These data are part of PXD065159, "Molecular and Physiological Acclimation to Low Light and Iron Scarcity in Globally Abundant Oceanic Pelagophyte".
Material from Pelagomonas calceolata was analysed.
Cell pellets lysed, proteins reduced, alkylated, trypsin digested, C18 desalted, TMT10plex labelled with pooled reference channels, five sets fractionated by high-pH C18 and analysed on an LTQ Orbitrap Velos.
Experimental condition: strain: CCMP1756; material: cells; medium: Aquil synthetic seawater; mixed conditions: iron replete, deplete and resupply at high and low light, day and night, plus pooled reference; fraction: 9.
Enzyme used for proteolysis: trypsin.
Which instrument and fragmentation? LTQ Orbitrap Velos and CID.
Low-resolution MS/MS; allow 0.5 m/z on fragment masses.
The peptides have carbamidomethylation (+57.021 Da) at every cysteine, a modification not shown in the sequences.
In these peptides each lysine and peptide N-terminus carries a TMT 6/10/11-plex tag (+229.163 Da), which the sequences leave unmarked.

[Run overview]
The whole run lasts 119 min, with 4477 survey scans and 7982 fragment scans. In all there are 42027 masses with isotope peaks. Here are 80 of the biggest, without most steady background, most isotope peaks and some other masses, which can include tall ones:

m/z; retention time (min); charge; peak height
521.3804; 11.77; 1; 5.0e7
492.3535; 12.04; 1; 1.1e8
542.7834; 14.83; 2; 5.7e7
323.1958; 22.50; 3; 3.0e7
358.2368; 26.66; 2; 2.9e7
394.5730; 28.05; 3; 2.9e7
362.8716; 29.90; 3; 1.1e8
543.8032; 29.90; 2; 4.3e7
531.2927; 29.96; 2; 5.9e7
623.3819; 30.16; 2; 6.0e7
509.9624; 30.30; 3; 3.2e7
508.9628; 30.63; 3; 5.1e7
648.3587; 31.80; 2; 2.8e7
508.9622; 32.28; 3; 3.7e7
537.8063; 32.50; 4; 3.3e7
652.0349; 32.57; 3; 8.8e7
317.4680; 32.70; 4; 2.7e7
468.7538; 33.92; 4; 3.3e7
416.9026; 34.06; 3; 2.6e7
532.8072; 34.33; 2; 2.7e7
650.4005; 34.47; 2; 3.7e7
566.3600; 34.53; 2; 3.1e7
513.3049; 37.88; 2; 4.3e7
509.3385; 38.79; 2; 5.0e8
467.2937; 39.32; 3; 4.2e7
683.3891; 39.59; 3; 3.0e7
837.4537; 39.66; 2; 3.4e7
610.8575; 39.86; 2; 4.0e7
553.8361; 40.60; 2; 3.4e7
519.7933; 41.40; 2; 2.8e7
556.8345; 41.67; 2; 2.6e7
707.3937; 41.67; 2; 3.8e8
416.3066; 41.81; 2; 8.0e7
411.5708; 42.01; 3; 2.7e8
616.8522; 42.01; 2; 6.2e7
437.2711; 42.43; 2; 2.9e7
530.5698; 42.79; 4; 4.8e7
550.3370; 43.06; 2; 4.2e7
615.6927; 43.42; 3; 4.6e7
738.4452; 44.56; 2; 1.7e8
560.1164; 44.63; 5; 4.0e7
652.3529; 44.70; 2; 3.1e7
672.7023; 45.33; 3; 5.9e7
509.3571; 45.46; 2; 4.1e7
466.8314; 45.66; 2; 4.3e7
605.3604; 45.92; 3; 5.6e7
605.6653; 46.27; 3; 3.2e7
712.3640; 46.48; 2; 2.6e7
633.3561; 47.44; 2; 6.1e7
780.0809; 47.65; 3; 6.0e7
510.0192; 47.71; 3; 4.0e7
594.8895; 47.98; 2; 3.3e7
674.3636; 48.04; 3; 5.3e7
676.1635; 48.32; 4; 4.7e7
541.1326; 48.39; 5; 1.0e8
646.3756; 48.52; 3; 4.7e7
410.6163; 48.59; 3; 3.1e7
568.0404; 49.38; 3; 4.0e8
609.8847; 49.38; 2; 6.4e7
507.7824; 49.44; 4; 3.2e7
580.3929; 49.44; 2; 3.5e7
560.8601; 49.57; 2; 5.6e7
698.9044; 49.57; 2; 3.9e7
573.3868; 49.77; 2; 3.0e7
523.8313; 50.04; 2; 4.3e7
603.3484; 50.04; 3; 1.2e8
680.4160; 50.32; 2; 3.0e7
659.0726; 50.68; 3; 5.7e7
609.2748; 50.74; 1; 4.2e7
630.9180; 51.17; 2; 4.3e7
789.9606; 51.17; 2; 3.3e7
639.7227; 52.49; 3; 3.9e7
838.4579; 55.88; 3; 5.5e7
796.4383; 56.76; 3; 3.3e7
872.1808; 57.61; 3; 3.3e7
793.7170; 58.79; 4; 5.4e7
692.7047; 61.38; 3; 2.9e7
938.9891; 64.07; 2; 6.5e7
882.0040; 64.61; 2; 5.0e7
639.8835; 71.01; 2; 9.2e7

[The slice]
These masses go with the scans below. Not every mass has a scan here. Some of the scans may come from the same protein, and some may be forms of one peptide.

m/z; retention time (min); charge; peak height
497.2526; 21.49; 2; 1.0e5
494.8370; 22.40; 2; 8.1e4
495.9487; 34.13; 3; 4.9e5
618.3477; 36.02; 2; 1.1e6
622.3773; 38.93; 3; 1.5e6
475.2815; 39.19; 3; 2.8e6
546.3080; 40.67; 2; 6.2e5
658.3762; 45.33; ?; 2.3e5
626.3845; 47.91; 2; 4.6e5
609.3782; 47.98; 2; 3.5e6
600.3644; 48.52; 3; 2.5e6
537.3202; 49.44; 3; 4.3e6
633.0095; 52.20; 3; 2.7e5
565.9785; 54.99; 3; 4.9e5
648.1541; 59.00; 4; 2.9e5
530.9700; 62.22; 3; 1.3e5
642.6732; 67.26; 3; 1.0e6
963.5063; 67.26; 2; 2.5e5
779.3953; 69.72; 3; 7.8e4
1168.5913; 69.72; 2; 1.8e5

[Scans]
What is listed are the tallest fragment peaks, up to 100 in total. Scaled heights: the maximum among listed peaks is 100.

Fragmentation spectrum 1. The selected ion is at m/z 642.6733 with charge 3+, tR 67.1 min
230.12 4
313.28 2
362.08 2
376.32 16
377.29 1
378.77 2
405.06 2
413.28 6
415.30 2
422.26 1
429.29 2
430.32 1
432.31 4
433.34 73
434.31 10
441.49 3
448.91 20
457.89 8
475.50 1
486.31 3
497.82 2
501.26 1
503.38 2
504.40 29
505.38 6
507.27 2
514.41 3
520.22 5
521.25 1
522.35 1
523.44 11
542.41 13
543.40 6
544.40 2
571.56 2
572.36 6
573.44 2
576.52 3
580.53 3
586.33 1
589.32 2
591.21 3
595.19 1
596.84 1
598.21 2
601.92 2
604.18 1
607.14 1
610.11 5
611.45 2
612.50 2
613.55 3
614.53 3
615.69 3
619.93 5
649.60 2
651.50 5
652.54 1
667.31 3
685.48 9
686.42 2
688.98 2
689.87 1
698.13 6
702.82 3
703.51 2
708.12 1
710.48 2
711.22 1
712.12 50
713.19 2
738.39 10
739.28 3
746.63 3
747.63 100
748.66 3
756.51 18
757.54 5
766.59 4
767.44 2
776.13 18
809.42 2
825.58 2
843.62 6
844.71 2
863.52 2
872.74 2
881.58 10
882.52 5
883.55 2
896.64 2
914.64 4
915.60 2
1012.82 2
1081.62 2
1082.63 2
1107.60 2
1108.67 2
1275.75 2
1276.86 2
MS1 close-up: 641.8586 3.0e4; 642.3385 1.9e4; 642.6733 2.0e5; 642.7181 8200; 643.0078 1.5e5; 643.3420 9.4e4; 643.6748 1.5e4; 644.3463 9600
Plausible peptides:
* AEAALASAMDDFAGK (secure, 99%)
Source protein: Probable threonine--tRNA ligase, cytoplasmic (PCAL00307_LOCUS15775, A0A7S4EAD1)
Annotation:
376.32 → y1
377.29 → y1+i
415.30 → y2-H2O
433.34 → y2
434.31 → y2+i
448.91 → b8-H2O²⁺
457.89 → b8²⁺
504.40 → y3
505.38 → y3+i
514.41 → b9-H2O²⁺
523.44 → b9²⁺
542.41 → y8²⁺
572.36 → b4
573.44 → b4+i
651.50 → y4
652.54 → y4+i
685.48 → b5
686.42 → b5+i
712.12 → b12²⁺
738.39 → b13-H2O²⁺
747.63 → b13²⁺
756.51 → b6
757.54 → b6+i
766.59 → y5
767.44 → y5+i
776.13 → b14²⁺
843.62 → b7
844.71 → b7+i
881.58 → y6
882.52 → y6+i
914.64 → b8
915.60 → b8+i
1275.75 → b11
1276.86 → b11+i

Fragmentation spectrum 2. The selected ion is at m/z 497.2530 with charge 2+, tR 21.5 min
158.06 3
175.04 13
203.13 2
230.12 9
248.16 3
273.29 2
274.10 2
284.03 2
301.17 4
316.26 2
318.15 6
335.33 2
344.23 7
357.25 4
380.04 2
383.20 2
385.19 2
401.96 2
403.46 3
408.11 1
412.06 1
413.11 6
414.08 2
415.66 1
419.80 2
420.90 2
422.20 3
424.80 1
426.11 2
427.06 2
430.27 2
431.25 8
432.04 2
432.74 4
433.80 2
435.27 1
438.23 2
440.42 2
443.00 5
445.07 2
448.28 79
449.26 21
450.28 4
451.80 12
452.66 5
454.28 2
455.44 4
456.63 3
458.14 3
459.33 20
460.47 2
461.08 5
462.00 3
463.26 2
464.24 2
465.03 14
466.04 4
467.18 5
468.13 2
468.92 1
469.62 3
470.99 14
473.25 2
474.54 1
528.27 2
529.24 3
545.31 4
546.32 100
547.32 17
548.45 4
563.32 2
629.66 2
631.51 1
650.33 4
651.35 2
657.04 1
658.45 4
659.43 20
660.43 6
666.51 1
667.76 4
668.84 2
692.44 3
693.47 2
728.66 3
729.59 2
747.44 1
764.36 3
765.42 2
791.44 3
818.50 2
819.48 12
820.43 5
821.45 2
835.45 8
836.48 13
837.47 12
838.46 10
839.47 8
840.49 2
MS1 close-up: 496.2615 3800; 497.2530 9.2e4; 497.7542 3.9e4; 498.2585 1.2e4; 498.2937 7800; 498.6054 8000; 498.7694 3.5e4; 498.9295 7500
Plausible peptides:
* AM[Oxidation]DANAR (favoured, 75%)
Source protein: HMG box domain-containing protein (PCAL00307_LOCUS16760, A0A7S4EB86), if the peptide is right
Annotation:
175.04 → y1
301.17 → b1
431.25 → y4
448.28 → b2
449.26 → b2+i
528.27 → y5-H2O
529.24 → y5-NH3
545.31 → b3-H2O
546.32 → y5
547.32 → y5+i
791.44 → a6
819.48 → b6
820.43 → b6+i

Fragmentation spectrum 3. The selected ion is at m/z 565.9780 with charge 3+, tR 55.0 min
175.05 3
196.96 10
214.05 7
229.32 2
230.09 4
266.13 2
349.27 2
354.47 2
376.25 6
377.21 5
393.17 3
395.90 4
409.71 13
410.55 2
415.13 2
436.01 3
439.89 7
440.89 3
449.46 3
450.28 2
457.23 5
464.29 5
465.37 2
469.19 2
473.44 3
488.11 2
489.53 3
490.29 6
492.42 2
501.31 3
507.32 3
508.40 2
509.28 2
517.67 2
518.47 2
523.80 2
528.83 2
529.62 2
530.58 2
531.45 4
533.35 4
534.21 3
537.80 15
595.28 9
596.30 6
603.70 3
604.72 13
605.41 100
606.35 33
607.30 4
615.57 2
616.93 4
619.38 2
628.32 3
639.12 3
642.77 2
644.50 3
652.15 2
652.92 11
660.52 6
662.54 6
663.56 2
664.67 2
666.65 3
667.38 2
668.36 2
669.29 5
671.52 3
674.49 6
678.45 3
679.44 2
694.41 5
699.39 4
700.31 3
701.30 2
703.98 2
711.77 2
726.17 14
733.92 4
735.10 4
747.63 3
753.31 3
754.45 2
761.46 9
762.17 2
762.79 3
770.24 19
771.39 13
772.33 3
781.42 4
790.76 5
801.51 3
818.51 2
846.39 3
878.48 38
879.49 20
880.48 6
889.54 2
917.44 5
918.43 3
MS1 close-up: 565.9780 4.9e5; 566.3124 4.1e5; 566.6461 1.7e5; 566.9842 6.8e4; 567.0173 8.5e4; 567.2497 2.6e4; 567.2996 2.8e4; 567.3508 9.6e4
Plausible peptides:
* FLDGRPSVMAFAR (secure, 99%)
Source protein: HMG box domain-containing protein (PCAL00307_LOCUS16760, A0A7S4EB86)
Annotation:
175.05 → y1
349.27 → a1
393.17 → y3
409.71 → b5²⁺
464.29 → y4
490.29 → b2
595.28 → y5
605.41 → b3
606.35 → b3+i
694.41 → y6
726.17 → b11²⁺
761.46 → b12²⁺
781.42 → y7
818.51 → b5
878.48 → y8
879.49 → y8+i

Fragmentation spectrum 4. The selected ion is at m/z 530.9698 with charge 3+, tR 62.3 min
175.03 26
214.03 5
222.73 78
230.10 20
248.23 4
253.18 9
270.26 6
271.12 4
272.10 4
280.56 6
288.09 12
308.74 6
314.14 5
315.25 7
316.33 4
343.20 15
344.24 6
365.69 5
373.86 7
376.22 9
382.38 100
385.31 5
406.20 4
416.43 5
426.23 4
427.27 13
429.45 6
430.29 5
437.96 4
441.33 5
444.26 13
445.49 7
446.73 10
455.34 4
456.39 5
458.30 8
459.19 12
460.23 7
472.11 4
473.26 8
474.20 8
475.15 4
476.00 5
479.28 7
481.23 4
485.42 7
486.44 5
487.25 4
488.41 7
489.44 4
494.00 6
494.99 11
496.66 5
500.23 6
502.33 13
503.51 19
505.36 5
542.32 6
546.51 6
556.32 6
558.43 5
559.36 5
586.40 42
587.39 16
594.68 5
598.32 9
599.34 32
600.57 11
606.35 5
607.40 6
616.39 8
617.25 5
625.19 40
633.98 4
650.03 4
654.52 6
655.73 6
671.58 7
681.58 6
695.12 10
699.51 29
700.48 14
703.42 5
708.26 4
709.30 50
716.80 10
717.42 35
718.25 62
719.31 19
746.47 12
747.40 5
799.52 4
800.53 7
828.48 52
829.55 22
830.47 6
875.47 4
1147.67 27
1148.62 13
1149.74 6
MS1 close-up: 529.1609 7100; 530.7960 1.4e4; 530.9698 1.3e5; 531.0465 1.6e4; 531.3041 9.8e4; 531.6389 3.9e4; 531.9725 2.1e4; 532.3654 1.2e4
Plausible peptides:
* LWGLEFGDLRR (secure, 99%)
Source protein: Small-subunit processome Utp12 domain-containing protein (PECAL_2P14510, A0A8J2SEM7)
Annotation:
175.03 → y1
222.73 → y3²⁺
308.74 → y5²⁺
315.25 → a1
343.20 → b1
382.38 → y6²⁺
427.27 → y3-NH3
444.26 → y3
446.73 → y7²⁺
503.51 → y8²⁺
558.43 → a3
559.36 → y4
586.40 → b3
587.39 → b3+i
598.32 → y5-H2O
616.39 → y5
625.19 → y10²⁺
699.51 → b4
700.48 → b4+i
709.30 → b10²⁺
746.47 → y6-NH3
747.40 → y6-NH3+i
828.48 → b5
829.55 → b5+i
1147.67 → b8
1148.62 → b8+i

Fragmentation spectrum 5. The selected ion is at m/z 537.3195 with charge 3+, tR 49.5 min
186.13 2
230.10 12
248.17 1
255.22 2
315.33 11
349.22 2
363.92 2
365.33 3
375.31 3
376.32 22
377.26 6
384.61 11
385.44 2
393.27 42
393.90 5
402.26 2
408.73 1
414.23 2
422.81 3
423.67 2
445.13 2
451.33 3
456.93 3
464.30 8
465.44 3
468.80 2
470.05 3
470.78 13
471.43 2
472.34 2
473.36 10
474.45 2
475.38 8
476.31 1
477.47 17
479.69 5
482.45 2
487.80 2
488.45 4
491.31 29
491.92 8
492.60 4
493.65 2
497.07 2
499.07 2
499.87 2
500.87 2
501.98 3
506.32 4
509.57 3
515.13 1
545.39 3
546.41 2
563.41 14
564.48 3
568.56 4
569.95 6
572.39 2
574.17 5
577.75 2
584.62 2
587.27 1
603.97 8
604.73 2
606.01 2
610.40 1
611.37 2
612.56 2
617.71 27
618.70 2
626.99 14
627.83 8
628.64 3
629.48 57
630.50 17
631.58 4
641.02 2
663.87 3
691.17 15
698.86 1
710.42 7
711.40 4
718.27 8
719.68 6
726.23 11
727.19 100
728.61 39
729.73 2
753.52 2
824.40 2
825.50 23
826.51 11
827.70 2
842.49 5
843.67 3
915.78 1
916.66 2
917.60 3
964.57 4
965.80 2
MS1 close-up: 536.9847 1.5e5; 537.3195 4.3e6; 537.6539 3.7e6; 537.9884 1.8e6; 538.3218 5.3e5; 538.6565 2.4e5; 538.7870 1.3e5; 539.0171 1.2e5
Plausible peptides:
* FSVFDRPGVK (probable, 95%)
Source protein: Probable threonine--tRNA ligase, cytoplasmic (PCAL00307_LOCUS15775, A0A7S4EAD1)
Annotation:
315.33 → y4²⁺
376.32 → y1
393.27 → y5²⁺
464.30 → b2
465.44 → b2+i
475.38 → y2
476.31 → y2+i
491.31 → b6²⁺
545.39 → b3-H2O
546.41 → b3-H2O+i
563.41 → b3
564.48 → b3+i
617.71 → y9²⁺ or b9²⁺
629.48 → y4
630.50 → y4+i
710.42 → b4
711.40 → b4+i
825.50 → b5
826.51 → b5+i

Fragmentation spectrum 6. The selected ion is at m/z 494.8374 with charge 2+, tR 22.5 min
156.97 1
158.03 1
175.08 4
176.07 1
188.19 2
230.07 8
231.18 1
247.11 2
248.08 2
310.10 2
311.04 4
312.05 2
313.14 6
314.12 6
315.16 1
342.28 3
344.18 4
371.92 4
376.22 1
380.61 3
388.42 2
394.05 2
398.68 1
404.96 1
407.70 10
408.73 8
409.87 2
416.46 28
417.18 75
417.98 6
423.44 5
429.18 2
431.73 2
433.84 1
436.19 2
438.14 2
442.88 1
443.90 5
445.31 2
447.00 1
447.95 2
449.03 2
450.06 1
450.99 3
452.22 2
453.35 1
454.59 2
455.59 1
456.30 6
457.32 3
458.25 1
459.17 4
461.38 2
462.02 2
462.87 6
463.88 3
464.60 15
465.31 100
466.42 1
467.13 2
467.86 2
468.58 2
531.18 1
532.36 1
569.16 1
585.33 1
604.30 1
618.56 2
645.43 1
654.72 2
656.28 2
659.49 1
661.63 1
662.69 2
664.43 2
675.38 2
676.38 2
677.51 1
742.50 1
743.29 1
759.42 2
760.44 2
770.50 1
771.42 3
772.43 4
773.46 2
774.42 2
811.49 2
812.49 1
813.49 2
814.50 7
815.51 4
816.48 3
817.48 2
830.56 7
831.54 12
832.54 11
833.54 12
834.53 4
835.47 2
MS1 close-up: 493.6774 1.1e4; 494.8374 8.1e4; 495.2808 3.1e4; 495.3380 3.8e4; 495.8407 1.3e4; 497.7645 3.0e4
Plausible peptides: no confident match

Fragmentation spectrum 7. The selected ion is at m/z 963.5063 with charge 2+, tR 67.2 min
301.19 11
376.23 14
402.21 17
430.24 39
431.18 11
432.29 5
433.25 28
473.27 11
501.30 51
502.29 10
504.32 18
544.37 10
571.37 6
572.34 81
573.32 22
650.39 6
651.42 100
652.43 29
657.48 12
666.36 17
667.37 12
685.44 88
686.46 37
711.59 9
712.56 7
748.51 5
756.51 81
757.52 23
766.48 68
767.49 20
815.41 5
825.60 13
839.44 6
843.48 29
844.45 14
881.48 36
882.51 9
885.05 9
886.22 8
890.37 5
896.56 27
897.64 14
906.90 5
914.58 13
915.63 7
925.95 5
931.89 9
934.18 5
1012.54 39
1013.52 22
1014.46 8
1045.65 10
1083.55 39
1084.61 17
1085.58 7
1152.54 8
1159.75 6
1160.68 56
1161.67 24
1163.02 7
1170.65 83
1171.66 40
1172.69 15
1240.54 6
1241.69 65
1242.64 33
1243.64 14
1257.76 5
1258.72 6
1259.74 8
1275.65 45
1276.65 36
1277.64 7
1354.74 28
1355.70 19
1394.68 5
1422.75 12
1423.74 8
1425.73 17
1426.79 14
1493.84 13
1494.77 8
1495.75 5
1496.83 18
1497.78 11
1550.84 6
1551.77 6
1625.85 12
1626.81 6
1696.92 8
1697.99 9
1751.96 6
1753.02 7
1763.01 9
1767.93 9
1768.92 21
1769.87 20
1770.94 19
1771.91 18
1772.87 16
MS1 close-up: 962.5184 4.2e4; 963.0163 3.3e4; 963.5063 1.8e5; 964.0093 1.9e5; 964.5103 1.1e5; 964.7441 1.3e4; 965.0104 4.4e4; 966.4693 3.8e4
The same neutral mass as scan 1, at another charge and at about the same time. Shared peaks include scan 1's b8, b11, y1, y2, y3, y4, y5 and y6.
Plausible peptides:
* AEAALASAMDDFAGK (secure, 99%)
Source protein: Probable threonine--tRNA ligase, cytoplasmic (PCAL00307_LOCUS15775, A0A7S4EAD1)
Annotation:
301.19 → b1
376.23 → y1
402.21 → a2
430.24 → b2
431.18 → b2+i
433.25 → y2
473.27 → a3
501.30 → b3
502.29 → b3+i
504.32 → y3
544.37 → a4
572.34 → b4
573.32 → b4+i
651.42 → y4
652.43 → y4+i
657.48 → a5
685.44 → b5
686.46 → b5+i
748.51 → y5-H2O
756.51 → b6
757.52 → b6+i
766.48 → y5
767.49 → y5+i
815.41 → a7
843.48 → b7
844.45 → b7+i
881.48 → y6
882.51 → y6+i
896.56 → b8-H2O
897.64 → b8-H2O+i
914.58 → b8
915.63 → b8+i
1012.54 → y7
1013.52 → y7+i
1045.65 → b9
1083.55 → y8
1084.61 → y8+i
1152.54 → y9-H2O
1160.68 → b10
1161.67 → b10+i
1170.65 → y9
1171.66 → y9+i
1241.69 → y10
1242.64 → y10+i
1257.76 → b11-H2O
1275.65 → b11
1276.65 → b11+i
1354.74 → y11
1355.70 → y11+i
1394.68 → a12
1422.75 → b12
1423.74 → b12+i
1425.73 → y12
1426.79 → y12+i
1493.84 → b13
1494.77 → b13+i
1496.83 → y13
1497.78 → y13+i
1550.84 → b14
1551.77 → b14+i
1625.85 → y14
1626.81 → y14+i

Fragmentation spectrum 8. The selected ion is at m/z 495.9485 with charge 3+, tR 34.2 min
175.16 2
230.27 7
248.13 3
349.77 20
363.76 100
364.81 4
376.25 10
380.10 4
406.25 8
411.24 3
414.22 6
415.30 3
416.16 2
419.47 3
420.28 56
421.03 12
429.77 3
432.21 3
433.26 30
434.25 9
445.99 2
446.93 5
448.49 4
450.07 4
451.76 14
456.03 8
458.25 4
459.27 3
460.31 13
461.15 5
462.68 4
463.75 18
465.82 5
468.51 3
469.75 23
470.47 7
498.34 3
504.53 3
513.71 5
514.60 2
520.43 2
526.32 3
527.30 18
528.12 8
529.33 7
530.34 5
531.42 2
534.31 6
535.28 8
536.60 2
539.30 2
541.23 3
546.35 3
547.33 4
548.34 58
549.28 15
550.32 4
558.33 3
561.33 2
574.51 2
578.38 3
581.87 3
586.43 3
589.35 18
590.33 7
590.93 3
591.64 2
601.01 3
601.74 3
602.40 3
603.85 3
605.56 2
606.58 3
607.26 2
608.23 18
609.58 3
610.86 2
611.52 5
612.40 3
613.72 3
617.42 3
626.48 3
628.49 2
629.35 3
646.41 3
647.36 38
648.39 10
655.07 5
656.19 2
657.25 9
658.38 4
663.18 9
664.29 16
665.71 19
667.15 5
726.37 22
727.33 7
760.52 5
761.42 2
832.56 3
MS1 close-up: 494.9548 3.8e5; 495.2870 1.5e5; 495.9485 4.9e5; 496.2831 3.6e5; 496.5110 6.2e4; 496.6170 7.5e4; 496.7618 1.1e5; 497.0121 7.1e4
Plausible peptides:
* TEEHLVDGK (secure, 99%)
Source protein: RNA-splicing ligase RtcB homolog (PCAL00307_LOCUS7948, A0A7S3ZSS4)
Annotation:
363.76 → b4²⁺
376.25 → y1
420.28 → b5²⁺
433.26 → y2
434.25 → y2+i
460.31 → b2
461.15 → b2+i
469.75 → b6²⁺
527.30 → b7²⁺
548.34 → y3
549.28 → y3+i
561.33 → a3
589.35 → b3
590.33 → b3+i
647.36 → y4
648.39 → y4+i
726.37 → b4
727.33 → b4+i
760.52 → y5
761.42 → y5+i

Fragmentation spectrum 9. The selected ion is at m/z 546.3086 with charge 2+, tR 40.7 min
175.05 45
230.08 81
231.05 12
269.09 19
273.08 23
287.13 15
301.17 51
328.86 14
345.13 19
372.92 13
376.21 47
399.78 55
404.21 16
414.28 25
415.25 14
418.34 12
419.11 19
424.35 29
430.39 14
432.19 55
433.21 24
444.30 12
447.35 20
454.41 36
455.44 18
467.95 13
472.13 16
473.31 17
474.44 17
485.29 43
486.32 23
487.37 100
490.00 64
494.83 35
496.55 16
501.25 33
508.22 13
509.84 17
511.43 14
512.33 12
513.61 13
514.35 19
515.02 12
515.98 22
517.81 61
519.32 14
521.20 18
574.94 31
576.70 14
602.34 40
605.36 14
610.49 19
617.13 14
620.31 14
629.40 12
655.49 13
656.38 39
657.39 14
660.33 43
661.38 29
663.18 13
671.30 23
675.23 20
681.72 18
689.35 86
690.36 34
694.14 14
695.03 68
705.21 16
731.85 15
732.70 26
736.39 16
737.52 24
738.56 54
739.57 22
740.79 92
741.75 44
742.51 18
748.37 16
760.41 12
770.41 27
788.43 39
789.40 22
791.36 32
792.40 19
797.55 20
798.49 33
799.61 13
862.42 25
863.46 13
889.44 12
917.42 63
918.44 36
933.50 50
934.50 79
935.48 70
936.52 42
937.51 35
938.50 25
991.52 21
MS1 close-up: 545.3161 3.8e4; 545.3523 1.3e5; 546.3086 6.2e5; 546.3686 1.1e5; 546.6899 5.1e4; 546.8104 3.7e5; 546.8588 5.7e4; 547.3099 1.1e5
Plausible peptides:
* AMLGSVER (probable, 95%)
Source protein: Probable threonine--tRNA ligase, cytoplasmic (PCAL00307_LOCUS15775, A0A7S4EAD1)
Annotation:
175.05 → y1
273.08 → a1
287.13 → y2-NH3
301.17 → b1
404.21 → a2
414.28 → b2-H2O
432.19 → b2
602.34 → b4
660.33 → y6
671.30 → b5-H2O
689.35 → b5
690.36 → b5+i
770.41 → b6-H2O
788.43 → b6
789.40 → b6+i
791.36 → y7
792.40 → y7+i
917.42 → b7
918.44 → b7+i

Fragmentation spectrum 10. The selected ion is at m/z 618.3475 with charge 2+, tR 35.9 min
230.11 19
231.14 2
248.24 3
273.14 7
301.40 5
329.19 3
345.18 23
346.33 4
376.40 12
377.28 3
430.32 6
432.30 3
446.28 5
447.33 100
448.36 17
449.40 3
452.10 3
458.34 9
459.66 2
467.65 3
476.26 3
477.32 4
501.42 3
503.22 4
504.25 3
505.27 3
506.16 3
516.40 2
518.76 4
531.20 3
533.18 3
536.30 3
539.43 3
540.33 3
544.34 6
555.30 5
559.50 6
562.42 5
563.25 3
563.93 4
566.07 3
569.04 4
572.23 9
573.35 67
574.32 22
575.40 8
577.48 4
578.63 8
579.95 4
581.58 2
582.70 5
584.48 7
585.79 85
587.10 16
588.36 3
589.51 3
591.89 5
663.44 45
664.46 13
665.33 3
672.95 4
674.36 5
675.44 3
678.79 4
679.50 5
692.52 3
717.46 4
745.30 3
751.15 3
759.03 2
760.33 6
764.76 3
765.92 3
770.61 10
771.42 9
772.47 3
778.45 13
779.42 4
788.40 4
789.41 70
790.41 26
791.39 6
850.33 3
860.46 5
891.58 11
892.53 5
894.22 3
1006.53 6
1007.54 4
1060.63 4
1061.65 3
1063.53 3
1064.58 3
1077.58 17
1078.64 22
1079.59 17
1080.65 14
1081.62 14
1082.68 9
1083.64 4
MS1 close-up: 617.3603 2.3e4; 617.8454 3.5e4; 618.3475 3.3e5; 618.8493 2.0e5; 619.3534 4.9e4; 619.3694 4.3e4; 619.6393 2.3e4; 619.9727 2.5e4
Plausible peptides:
* DLDTDAK (probable, 95%)
Source protein: Phosphate transporter (PECAL_1P02280, A0A8J2SE71)
Annotation:
345.18 → b1
376.40 → y1
377.28 → y1+i
447.33 → y2
448.36 → y2+i
458.34 → b2
544.34 → y3-H2O
555.30 → b3-H2O
562.42 → y3
573.35 → b3
574.32 → b3+i
663.44 → y4
664.46 → y4+i
674.36 → b4
675.44 → b4+i
778.45 → y5
779.42 → y5+i
789.41 → b5
790.41 → b5+i
860.46 → b6
891.58 → y6
892.53 → y6+i

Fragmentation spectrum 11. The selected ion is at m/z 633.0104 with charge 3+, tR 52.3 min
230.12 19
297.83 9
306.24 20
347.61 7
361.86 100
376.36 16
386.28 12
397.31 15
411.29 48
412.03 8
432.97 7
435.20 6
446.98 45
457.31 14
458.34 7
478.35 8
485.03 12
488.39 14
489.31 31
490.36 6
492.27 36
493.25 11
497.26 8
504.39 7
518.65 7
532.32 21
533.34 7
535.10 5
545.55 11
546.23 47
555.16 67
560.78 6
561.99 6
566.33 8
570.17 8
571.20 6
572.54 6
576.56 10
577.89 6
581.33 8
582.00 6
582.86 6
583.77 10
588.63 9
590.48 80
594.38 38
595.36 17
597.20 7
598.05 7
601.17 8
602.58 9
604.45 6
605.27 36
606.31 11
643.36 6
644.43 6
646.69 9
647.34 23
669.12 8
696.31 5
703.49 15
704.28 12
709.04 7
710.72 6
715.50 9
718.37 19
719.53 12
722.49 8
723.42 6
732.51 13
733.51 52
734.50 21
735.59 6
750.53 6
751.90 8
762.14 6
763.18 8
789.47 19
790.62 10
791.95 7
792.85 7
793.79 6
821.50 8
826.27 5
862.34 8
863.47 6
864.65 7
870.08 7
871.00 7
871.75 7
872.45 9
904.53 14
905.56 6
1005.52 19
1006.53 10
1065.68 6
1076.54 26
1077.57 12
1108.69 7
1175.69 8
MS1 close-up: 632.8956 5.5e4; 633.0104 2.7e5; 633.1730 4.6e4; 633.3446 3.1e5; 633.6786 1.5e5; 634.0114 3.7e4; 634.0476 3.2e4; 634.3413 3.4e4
Plausible peptides:
* GLGHQVATDALLGMER (secure, 99%)
Source protein: RNA-splicing ligase RtcB homolog (PCAL00307_LOCUS7948, A0A7S3ZSS4)
Annotation:
297.83 → b4²⁺
361.86 → b5²⁺
411.29 → b6²⁺
435.20 → y3
446.98 → b7²⁺
457.31 → b3
488.39 → b8-H2O²⁺
492.27 → y4
493.25 → y4+i
497.26 → b8²⁺
555.16 → b9²⁺
588.63 → y11²⁺
590.48 → b10²⁺
594.38 → b4
595.36 → b4+i
605.27 → y5
606.31 → y5+i
647.34 → b11²⁺
703.49 → b12²⁺
718.37 → y6
719.53 → y6+i
722.49 → b5
789.47 → y7
790.62 → y7+i
821.50 → b6
904.53 → y8
905.56 → y8+i
1005.52 → y9
1006.53 → y9+i
1076.54 → y10
1077.57 → y10+i
1108.69 → b9
1175.69 → y11

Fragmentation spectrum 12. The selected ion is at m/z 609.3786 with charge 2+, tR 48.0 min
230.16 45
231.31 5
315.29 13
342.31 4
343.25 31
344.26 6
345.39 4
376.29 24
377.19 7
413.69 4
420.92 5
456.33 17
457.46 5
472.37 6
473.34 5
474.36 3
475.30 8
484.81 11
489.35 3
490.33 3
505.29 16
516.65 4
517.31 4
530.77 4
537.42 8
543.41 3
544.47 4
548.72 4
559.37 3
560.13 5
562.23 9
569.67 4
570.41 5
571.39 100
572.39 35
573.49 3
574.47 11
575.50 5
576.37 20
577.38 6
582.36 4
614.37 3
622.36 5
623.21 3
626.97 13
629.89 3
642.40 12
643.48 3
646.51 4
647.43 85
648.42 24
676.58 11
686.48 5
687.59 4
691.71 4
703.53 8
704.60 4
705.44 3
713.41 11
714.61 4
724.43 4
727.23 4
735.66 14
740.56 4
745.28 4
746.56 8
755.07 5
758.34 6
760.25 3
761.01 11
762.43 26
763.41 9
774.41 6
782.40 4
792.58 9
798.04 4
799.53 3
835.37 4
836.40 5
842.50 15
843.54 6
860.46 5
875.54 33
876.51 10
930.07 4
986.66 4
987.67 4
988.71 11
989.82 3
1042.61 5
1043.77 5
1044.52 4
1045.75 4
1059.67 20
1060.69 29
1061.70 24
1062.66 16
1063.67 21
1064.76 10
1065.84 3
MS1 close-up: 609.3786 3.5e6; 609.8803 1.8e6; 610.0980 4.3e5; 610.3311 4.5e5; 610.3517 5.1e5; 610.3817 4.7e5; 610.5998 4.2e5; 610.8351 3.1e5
Plausible peptides:
* LLDAAEK (secure, 99%)
Source protein: Uncharacterized protein (PECAL_2P09180, A0A8J2SJ65)
Annotation:
315.29 → a1
343.25 → b1
376.29 → y1
377.19 → y1+i
456.33 → b2
457.46 → b2+i
505.29 → y2
543.41 → a3
559.37 → y3-NH3
571.39 → b3
572.39 → b3+i
576.37 → y3
577.38 → y3+i
642.40 → b4
643.48 → b4+i
647.43 → y4
648.42 → y4+i
713.41 → b5
714.61 → b5+i
762.43 → y5
763.41 → y5+i
842.50 → b6
843.54 → b6+i
875.54 → y6
876.51 → y6+i

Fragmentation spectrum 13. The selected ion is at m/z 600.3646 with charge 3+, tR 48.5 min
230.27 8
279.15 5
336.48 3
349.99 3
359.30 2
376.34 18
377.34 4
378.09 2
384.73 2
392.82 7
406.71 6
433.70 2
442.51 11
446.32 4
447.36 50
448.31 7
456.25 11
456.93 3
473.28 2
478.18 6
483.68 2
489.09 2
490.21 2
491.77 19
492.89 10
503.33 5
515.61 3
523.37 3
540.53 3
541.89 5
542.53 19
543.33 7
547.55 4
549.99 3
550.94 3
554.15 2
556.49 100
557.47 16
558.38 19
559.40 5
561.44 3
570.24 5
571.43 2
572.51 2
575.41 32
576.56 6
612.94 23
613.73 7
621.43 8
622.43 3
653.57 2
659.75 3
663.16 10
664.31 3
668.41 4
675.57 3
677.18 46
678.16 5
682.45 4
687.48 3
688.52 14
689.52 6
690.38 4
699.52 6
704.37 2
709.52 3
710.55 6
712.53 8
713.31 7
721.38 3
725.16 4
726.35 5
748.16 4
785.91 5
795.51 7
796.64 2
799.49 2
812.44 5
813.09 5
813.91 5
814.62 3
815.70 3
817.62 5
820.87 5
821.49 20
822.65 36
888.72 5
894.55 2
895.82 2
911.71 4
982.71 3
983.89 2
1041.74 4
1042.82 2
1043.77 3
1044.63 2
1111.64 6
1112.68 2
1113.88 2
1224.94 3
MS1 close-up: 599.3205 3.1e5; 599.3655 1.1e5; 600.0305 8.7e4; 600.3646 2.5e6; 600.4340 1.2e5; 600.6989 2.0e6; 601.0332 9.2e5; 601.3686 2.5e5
Plausible peptides:
* ERPSLVAELQAK (secure, 99%)
Source protein: Uncharacterized protein (PECAL_2P09180, A0A8J2SJ65)
Annotation:
376.34 → y1
377.34 → y1+i
447.36 → y2
448.31 → y2+i
456.25 → b6²⁺
491.77 → b7²⁺
556.49 → b8²⁺
558.38 → y3-NH3
559.40 → y3-NH3+i
575.41 → y3
576.56 → y3+i
612.94 → b9²⁺
677.18 → b10²⁺
688.52 → y4
689.52 → y4+i
699.52 → b4
812.44 → b5
817.62 → y5
888.72 → y6
911.71 → b6
982.71 → b7
983.89 → b7+i
1111.64 → b8
1112.68 → b8+i

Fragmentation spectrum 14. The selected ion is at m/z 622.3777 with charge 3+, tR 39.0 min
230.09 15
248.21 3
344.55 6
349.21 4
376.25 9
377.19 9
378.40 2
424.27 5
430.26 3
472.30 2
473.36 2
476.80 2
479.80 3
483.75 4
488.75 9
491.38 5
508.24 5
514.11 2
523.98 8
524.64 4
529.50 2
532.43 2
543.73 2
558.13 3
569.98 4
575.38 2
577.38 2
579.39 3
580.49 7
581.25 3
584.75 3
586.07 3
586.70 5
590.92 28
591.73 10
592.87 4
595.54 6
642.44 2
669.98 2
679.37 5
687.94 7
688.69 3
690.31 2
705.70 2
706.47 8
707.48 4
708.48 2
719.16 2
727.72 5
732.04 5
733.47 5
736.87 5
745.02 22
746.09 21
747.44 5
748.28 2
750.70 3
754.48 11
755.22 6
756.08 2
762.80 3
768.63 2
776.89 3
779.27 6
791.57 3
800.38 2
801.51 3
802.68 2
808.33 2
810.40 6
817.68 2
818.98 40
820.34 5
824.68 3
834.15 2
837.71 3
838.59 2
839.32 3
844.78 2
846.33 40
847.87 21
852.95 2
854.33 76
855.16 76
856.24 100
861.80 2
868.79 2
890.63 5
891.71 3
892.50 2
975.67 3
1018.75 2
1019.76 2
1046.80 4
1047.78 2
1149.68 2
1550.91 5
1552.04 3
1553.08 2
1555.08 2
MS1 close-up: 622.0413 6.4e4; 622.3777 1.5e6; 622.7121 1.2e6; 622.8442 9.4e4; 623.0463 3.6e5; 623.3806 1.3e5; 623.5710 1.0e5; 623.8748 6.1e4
Plausible peptides:
* FNQSLAQNKK (secure, 99%)
Source protein: ODAD1 central coiled coil region domain-containing protein (PCAL00307_LOCUS11258, A0A7S3ZW21)
Annotation:
349.21 → a1
376.25 → y1
377.19 → b1
488.75 → y4²⁺
523.98 → y5²⁺
580.49 → y6²⁺
687.94 → y8²⁺
706.47 → b4
707.48 → b4+i
733.47 → y2
745.02 → y9²⁺
847.87 → y3
975.67 → y4
1046.80 → y5
1047.78 → y5+i

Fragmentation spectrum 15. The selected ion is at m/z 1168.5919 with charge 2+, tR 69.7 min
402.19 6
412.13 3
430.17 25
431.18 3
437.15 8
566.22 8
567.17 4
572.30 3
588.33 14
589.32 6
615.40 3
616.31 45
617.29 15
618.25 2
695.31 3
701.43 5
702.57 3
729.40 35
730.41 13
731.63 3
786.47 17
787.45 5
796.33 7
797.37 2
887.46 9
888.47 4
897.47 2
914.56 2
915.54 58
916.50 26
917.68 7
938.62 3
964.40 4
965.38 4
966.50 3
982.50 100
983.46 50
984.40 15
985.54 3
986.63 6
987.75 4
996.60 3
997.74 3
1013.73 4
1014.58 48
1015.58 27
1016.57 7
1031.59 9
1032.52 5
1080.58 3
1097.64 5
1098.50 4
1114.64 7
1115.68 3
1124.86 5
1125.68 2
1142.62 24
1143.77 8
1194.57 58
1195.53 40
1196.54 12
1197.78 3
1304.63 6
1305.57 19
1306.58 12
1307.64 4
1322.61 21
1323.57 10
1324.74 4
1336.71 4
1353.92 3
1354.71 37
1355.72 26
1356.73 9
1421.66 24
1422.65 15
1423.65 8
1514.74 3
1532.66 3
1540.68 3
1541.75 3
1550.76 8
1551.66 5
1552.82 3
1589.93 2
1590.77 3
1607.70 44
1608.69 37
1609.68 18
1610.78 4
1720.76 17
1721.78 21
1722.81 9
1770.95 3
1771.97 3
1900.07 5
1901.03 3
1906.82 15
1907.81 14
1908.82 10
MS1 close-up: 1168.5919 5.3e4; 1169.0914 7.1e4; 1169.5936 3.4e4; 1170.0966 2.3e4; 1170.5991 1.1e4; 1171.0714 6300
Plausible peptides:
* SLWLGEVQPDWTEEYVR (secure, 99%)
Source protein: RRM domain-containing protein (PECAL_6P04420, A0A8J2T1L2)
Annotation:
402.19 → a2
430.17 → b2
431.18 → b2+i
437.15 → y3
566.22 → y4
588.33 → a3
616.31 → b3
617.29 → b3+i
695.31 → y5
701.43 → a4
729.40 → b4
730.41 → b4+i
786.47 → b5
787.45 → b5+i
796.33 → y6
797.37 → y6+i
887.46 → a6
897.47 → b6-H2O
915.54 → b6
916.50 → b6+i
964.40 → y7-H2O
965.38 → y7-NH3
966.50 → y7-NH3+i
982.50 → y7
983.46 → y7+i
986.63 → a7
996.60 → b7-H2O
1014.58 → b7
1015.58 → b7+i
1114.64 → a8
1142.62 → b8
1143.77 → b8+i
1194.57 → y9
1195.53 → y9+i
1304.63 → y10-H2O
1305.57 → y10-NH3
1306.58 → y10-NH3+i
1322.61 → y10
1323.57 → y10+i
1336.71 → b10-H2O
1354.71 → b10
1355.72 → b10+i
1421.66 → y11
1422.65 → y11+i
1532.66 → y12-H2O
1540.68 → b11
1541.75 → b11+i
1550.76 → y12
1551.66 → y12+i
1590.77 → y13-NH3
1607.70 → y13
1608.69 → y13+i
1720.76 → y14
1721.78 → y14+i
1770.95 → b13
1771.97 → b13+i
1900.07 → b14
1901.03 → b14+i
1906.82 → y15
1907.81 → y15+i

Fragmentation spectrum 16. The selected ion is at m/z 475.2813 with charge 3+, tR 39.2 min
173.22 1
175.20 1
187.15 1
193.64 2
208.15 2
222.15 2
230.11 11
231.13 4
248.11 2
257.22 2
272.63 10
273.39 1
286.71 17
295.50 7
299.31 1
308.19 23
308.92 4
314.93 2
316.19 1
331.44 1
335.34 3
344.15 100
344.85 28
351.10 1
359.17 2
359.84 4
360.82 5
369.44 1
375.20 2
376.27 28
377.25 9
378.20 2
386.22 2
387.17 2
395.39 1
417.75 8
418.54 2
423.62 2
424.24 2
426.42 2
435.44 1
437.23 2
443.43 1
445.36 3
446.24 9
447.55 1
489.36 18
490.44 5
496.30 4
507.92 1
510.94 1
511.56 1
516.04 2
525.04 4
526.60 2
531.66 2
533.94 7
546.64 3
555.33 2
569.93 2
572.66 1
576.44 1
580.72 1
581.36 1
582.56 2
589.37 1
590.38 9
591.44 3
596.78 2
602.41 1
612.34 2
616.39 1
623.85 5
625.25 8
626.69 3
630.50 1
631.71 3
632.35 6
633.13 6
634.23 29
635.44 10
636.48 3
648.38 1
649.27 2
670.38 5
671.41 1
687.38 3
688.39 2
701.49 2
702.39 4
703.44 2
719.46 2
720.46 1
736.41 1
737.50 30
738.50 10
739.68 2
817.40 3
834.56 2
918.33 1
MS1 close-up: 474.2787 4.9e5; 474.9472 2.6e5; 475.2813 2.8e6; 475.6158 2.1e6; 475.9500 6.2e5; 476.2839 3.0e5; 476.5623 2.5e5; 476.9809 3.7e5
Plausible peptides:
* RGEDFTIK (secure, 99%)
Source protein: Uncharacterized protein (PECAL_2P09180, A0A8J2SJ65)
Annotation:
286.71 → b3²⁺
344.15 → b4²⁺
376.27 → y1
377.25 → y1+i
386.22 → b1
489.36 → y2
490.44 → y2+i
555.33 → b3-NH3
590.38 → y3
591.44 → y3+i
687.38 → b4
737.50 → y4
738.50 → y4+i

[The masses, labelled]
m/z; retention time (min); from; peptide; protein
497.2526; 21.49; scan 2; AM[Oxidation]DANAR (uncertain); HMG box domain-containing protein (A0A7S4EB86), if the peptide is right
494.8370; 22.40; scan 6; unlabelled; -
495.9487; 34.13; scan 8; TEEHLVDGK; RNA-splicing ligase RtcB homolog (A0A7S3ZSS4)
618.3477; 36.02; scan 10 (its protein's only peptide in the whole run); DLDTDAK; Phosphate transporter (A0A8J2SE71) (rests on one peptide)
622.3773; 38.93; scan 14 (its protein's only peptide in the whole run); FNQSLAQNKK; ODAD1 central coiled coil region domain-containing protein (A0A7S3ZW21) (rests on one peptide)
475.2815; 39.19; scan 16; RGEDFTIK; Uncharacterized protein (A0A8J2SJ65)
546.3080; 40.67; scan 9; AMLGSVER; Probable threonine--tRNA ligase, cytoplasmic (A0A7S4EAD1)
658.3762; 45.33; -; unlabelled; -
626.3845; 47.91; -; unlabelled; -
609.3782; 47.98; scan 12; LLDAAEK; Uncharacterized protein (A0A8J2SJ65)
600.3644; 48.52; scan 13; ERPSLVAELQAK; Uncharacterized protein (A0A8J2SJ65)
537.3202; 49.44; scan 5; FSVFDRPGVK; Probable threonine--tRNA ligase, cytoplasmic (A0A7S4EAD1)
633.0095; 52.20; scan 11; GLGHQVATDALLGMER; RNA-splicing ligase RtcB homolog (A0A7S3ZSS4)
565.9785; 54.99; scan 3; FLDGRPSVMAFAR; HMG box domain-containing protein (A0A7S4EB86)
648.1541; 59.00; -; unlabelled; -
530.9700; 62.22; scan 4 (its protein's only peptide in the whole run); LWGLEFGDLRR; Small-subunit processome Utp12 domain-containing protein (A0A8J2SEM7) (rests on one peptide)
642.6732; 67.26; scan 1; AEAALASAMDDFAGK; Probable threonine--tRNA ligase, cytoplasmic (A0A7S4EAD1)
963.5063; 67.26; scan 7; AEAALASAMDDFAGK; Probable threonine--tRNA ligase, cytoplasmic (A0A7S4EAD1)
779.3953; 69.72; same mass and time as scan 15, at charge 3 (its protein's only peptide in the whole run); SLWLGEVQPDWTEEYVR; RRM domain-containing protein (A0A8J2T1L2) (rests on one peptide)
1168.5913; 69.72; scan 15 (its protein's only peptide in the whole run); SLWLGEVQPDWTEEYVR; RRM domain-containing protein (A0A8J2T1L2) (rests on one peptide)

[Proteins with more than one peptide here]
- Scans 1, 5, 7 and 9: 3 peptides of Probable threonine--tRNA ligase, cytoplasmic (PCAL00307_LOCUS15775, A0A7S4EAD1). These scans cover residues 13-22, 546-560 and 626-633 of its 770 residues.
- Scans 8 and 11: 2 peptides of RNA-splicing ligase RtcB homolog (PCAL00307_LOCUS7948, A0A7S3ZSS4). These scans cover residues 274-289 and 369-377 of its 516 residues.
- Scans 12, 13 and 16: 3 peptides of Uncharacterized protein (PECAL_2P09180, A0A8J2SJ65). These scans cover residues 269-275, 459-466 and 685-696 of its 830 residues.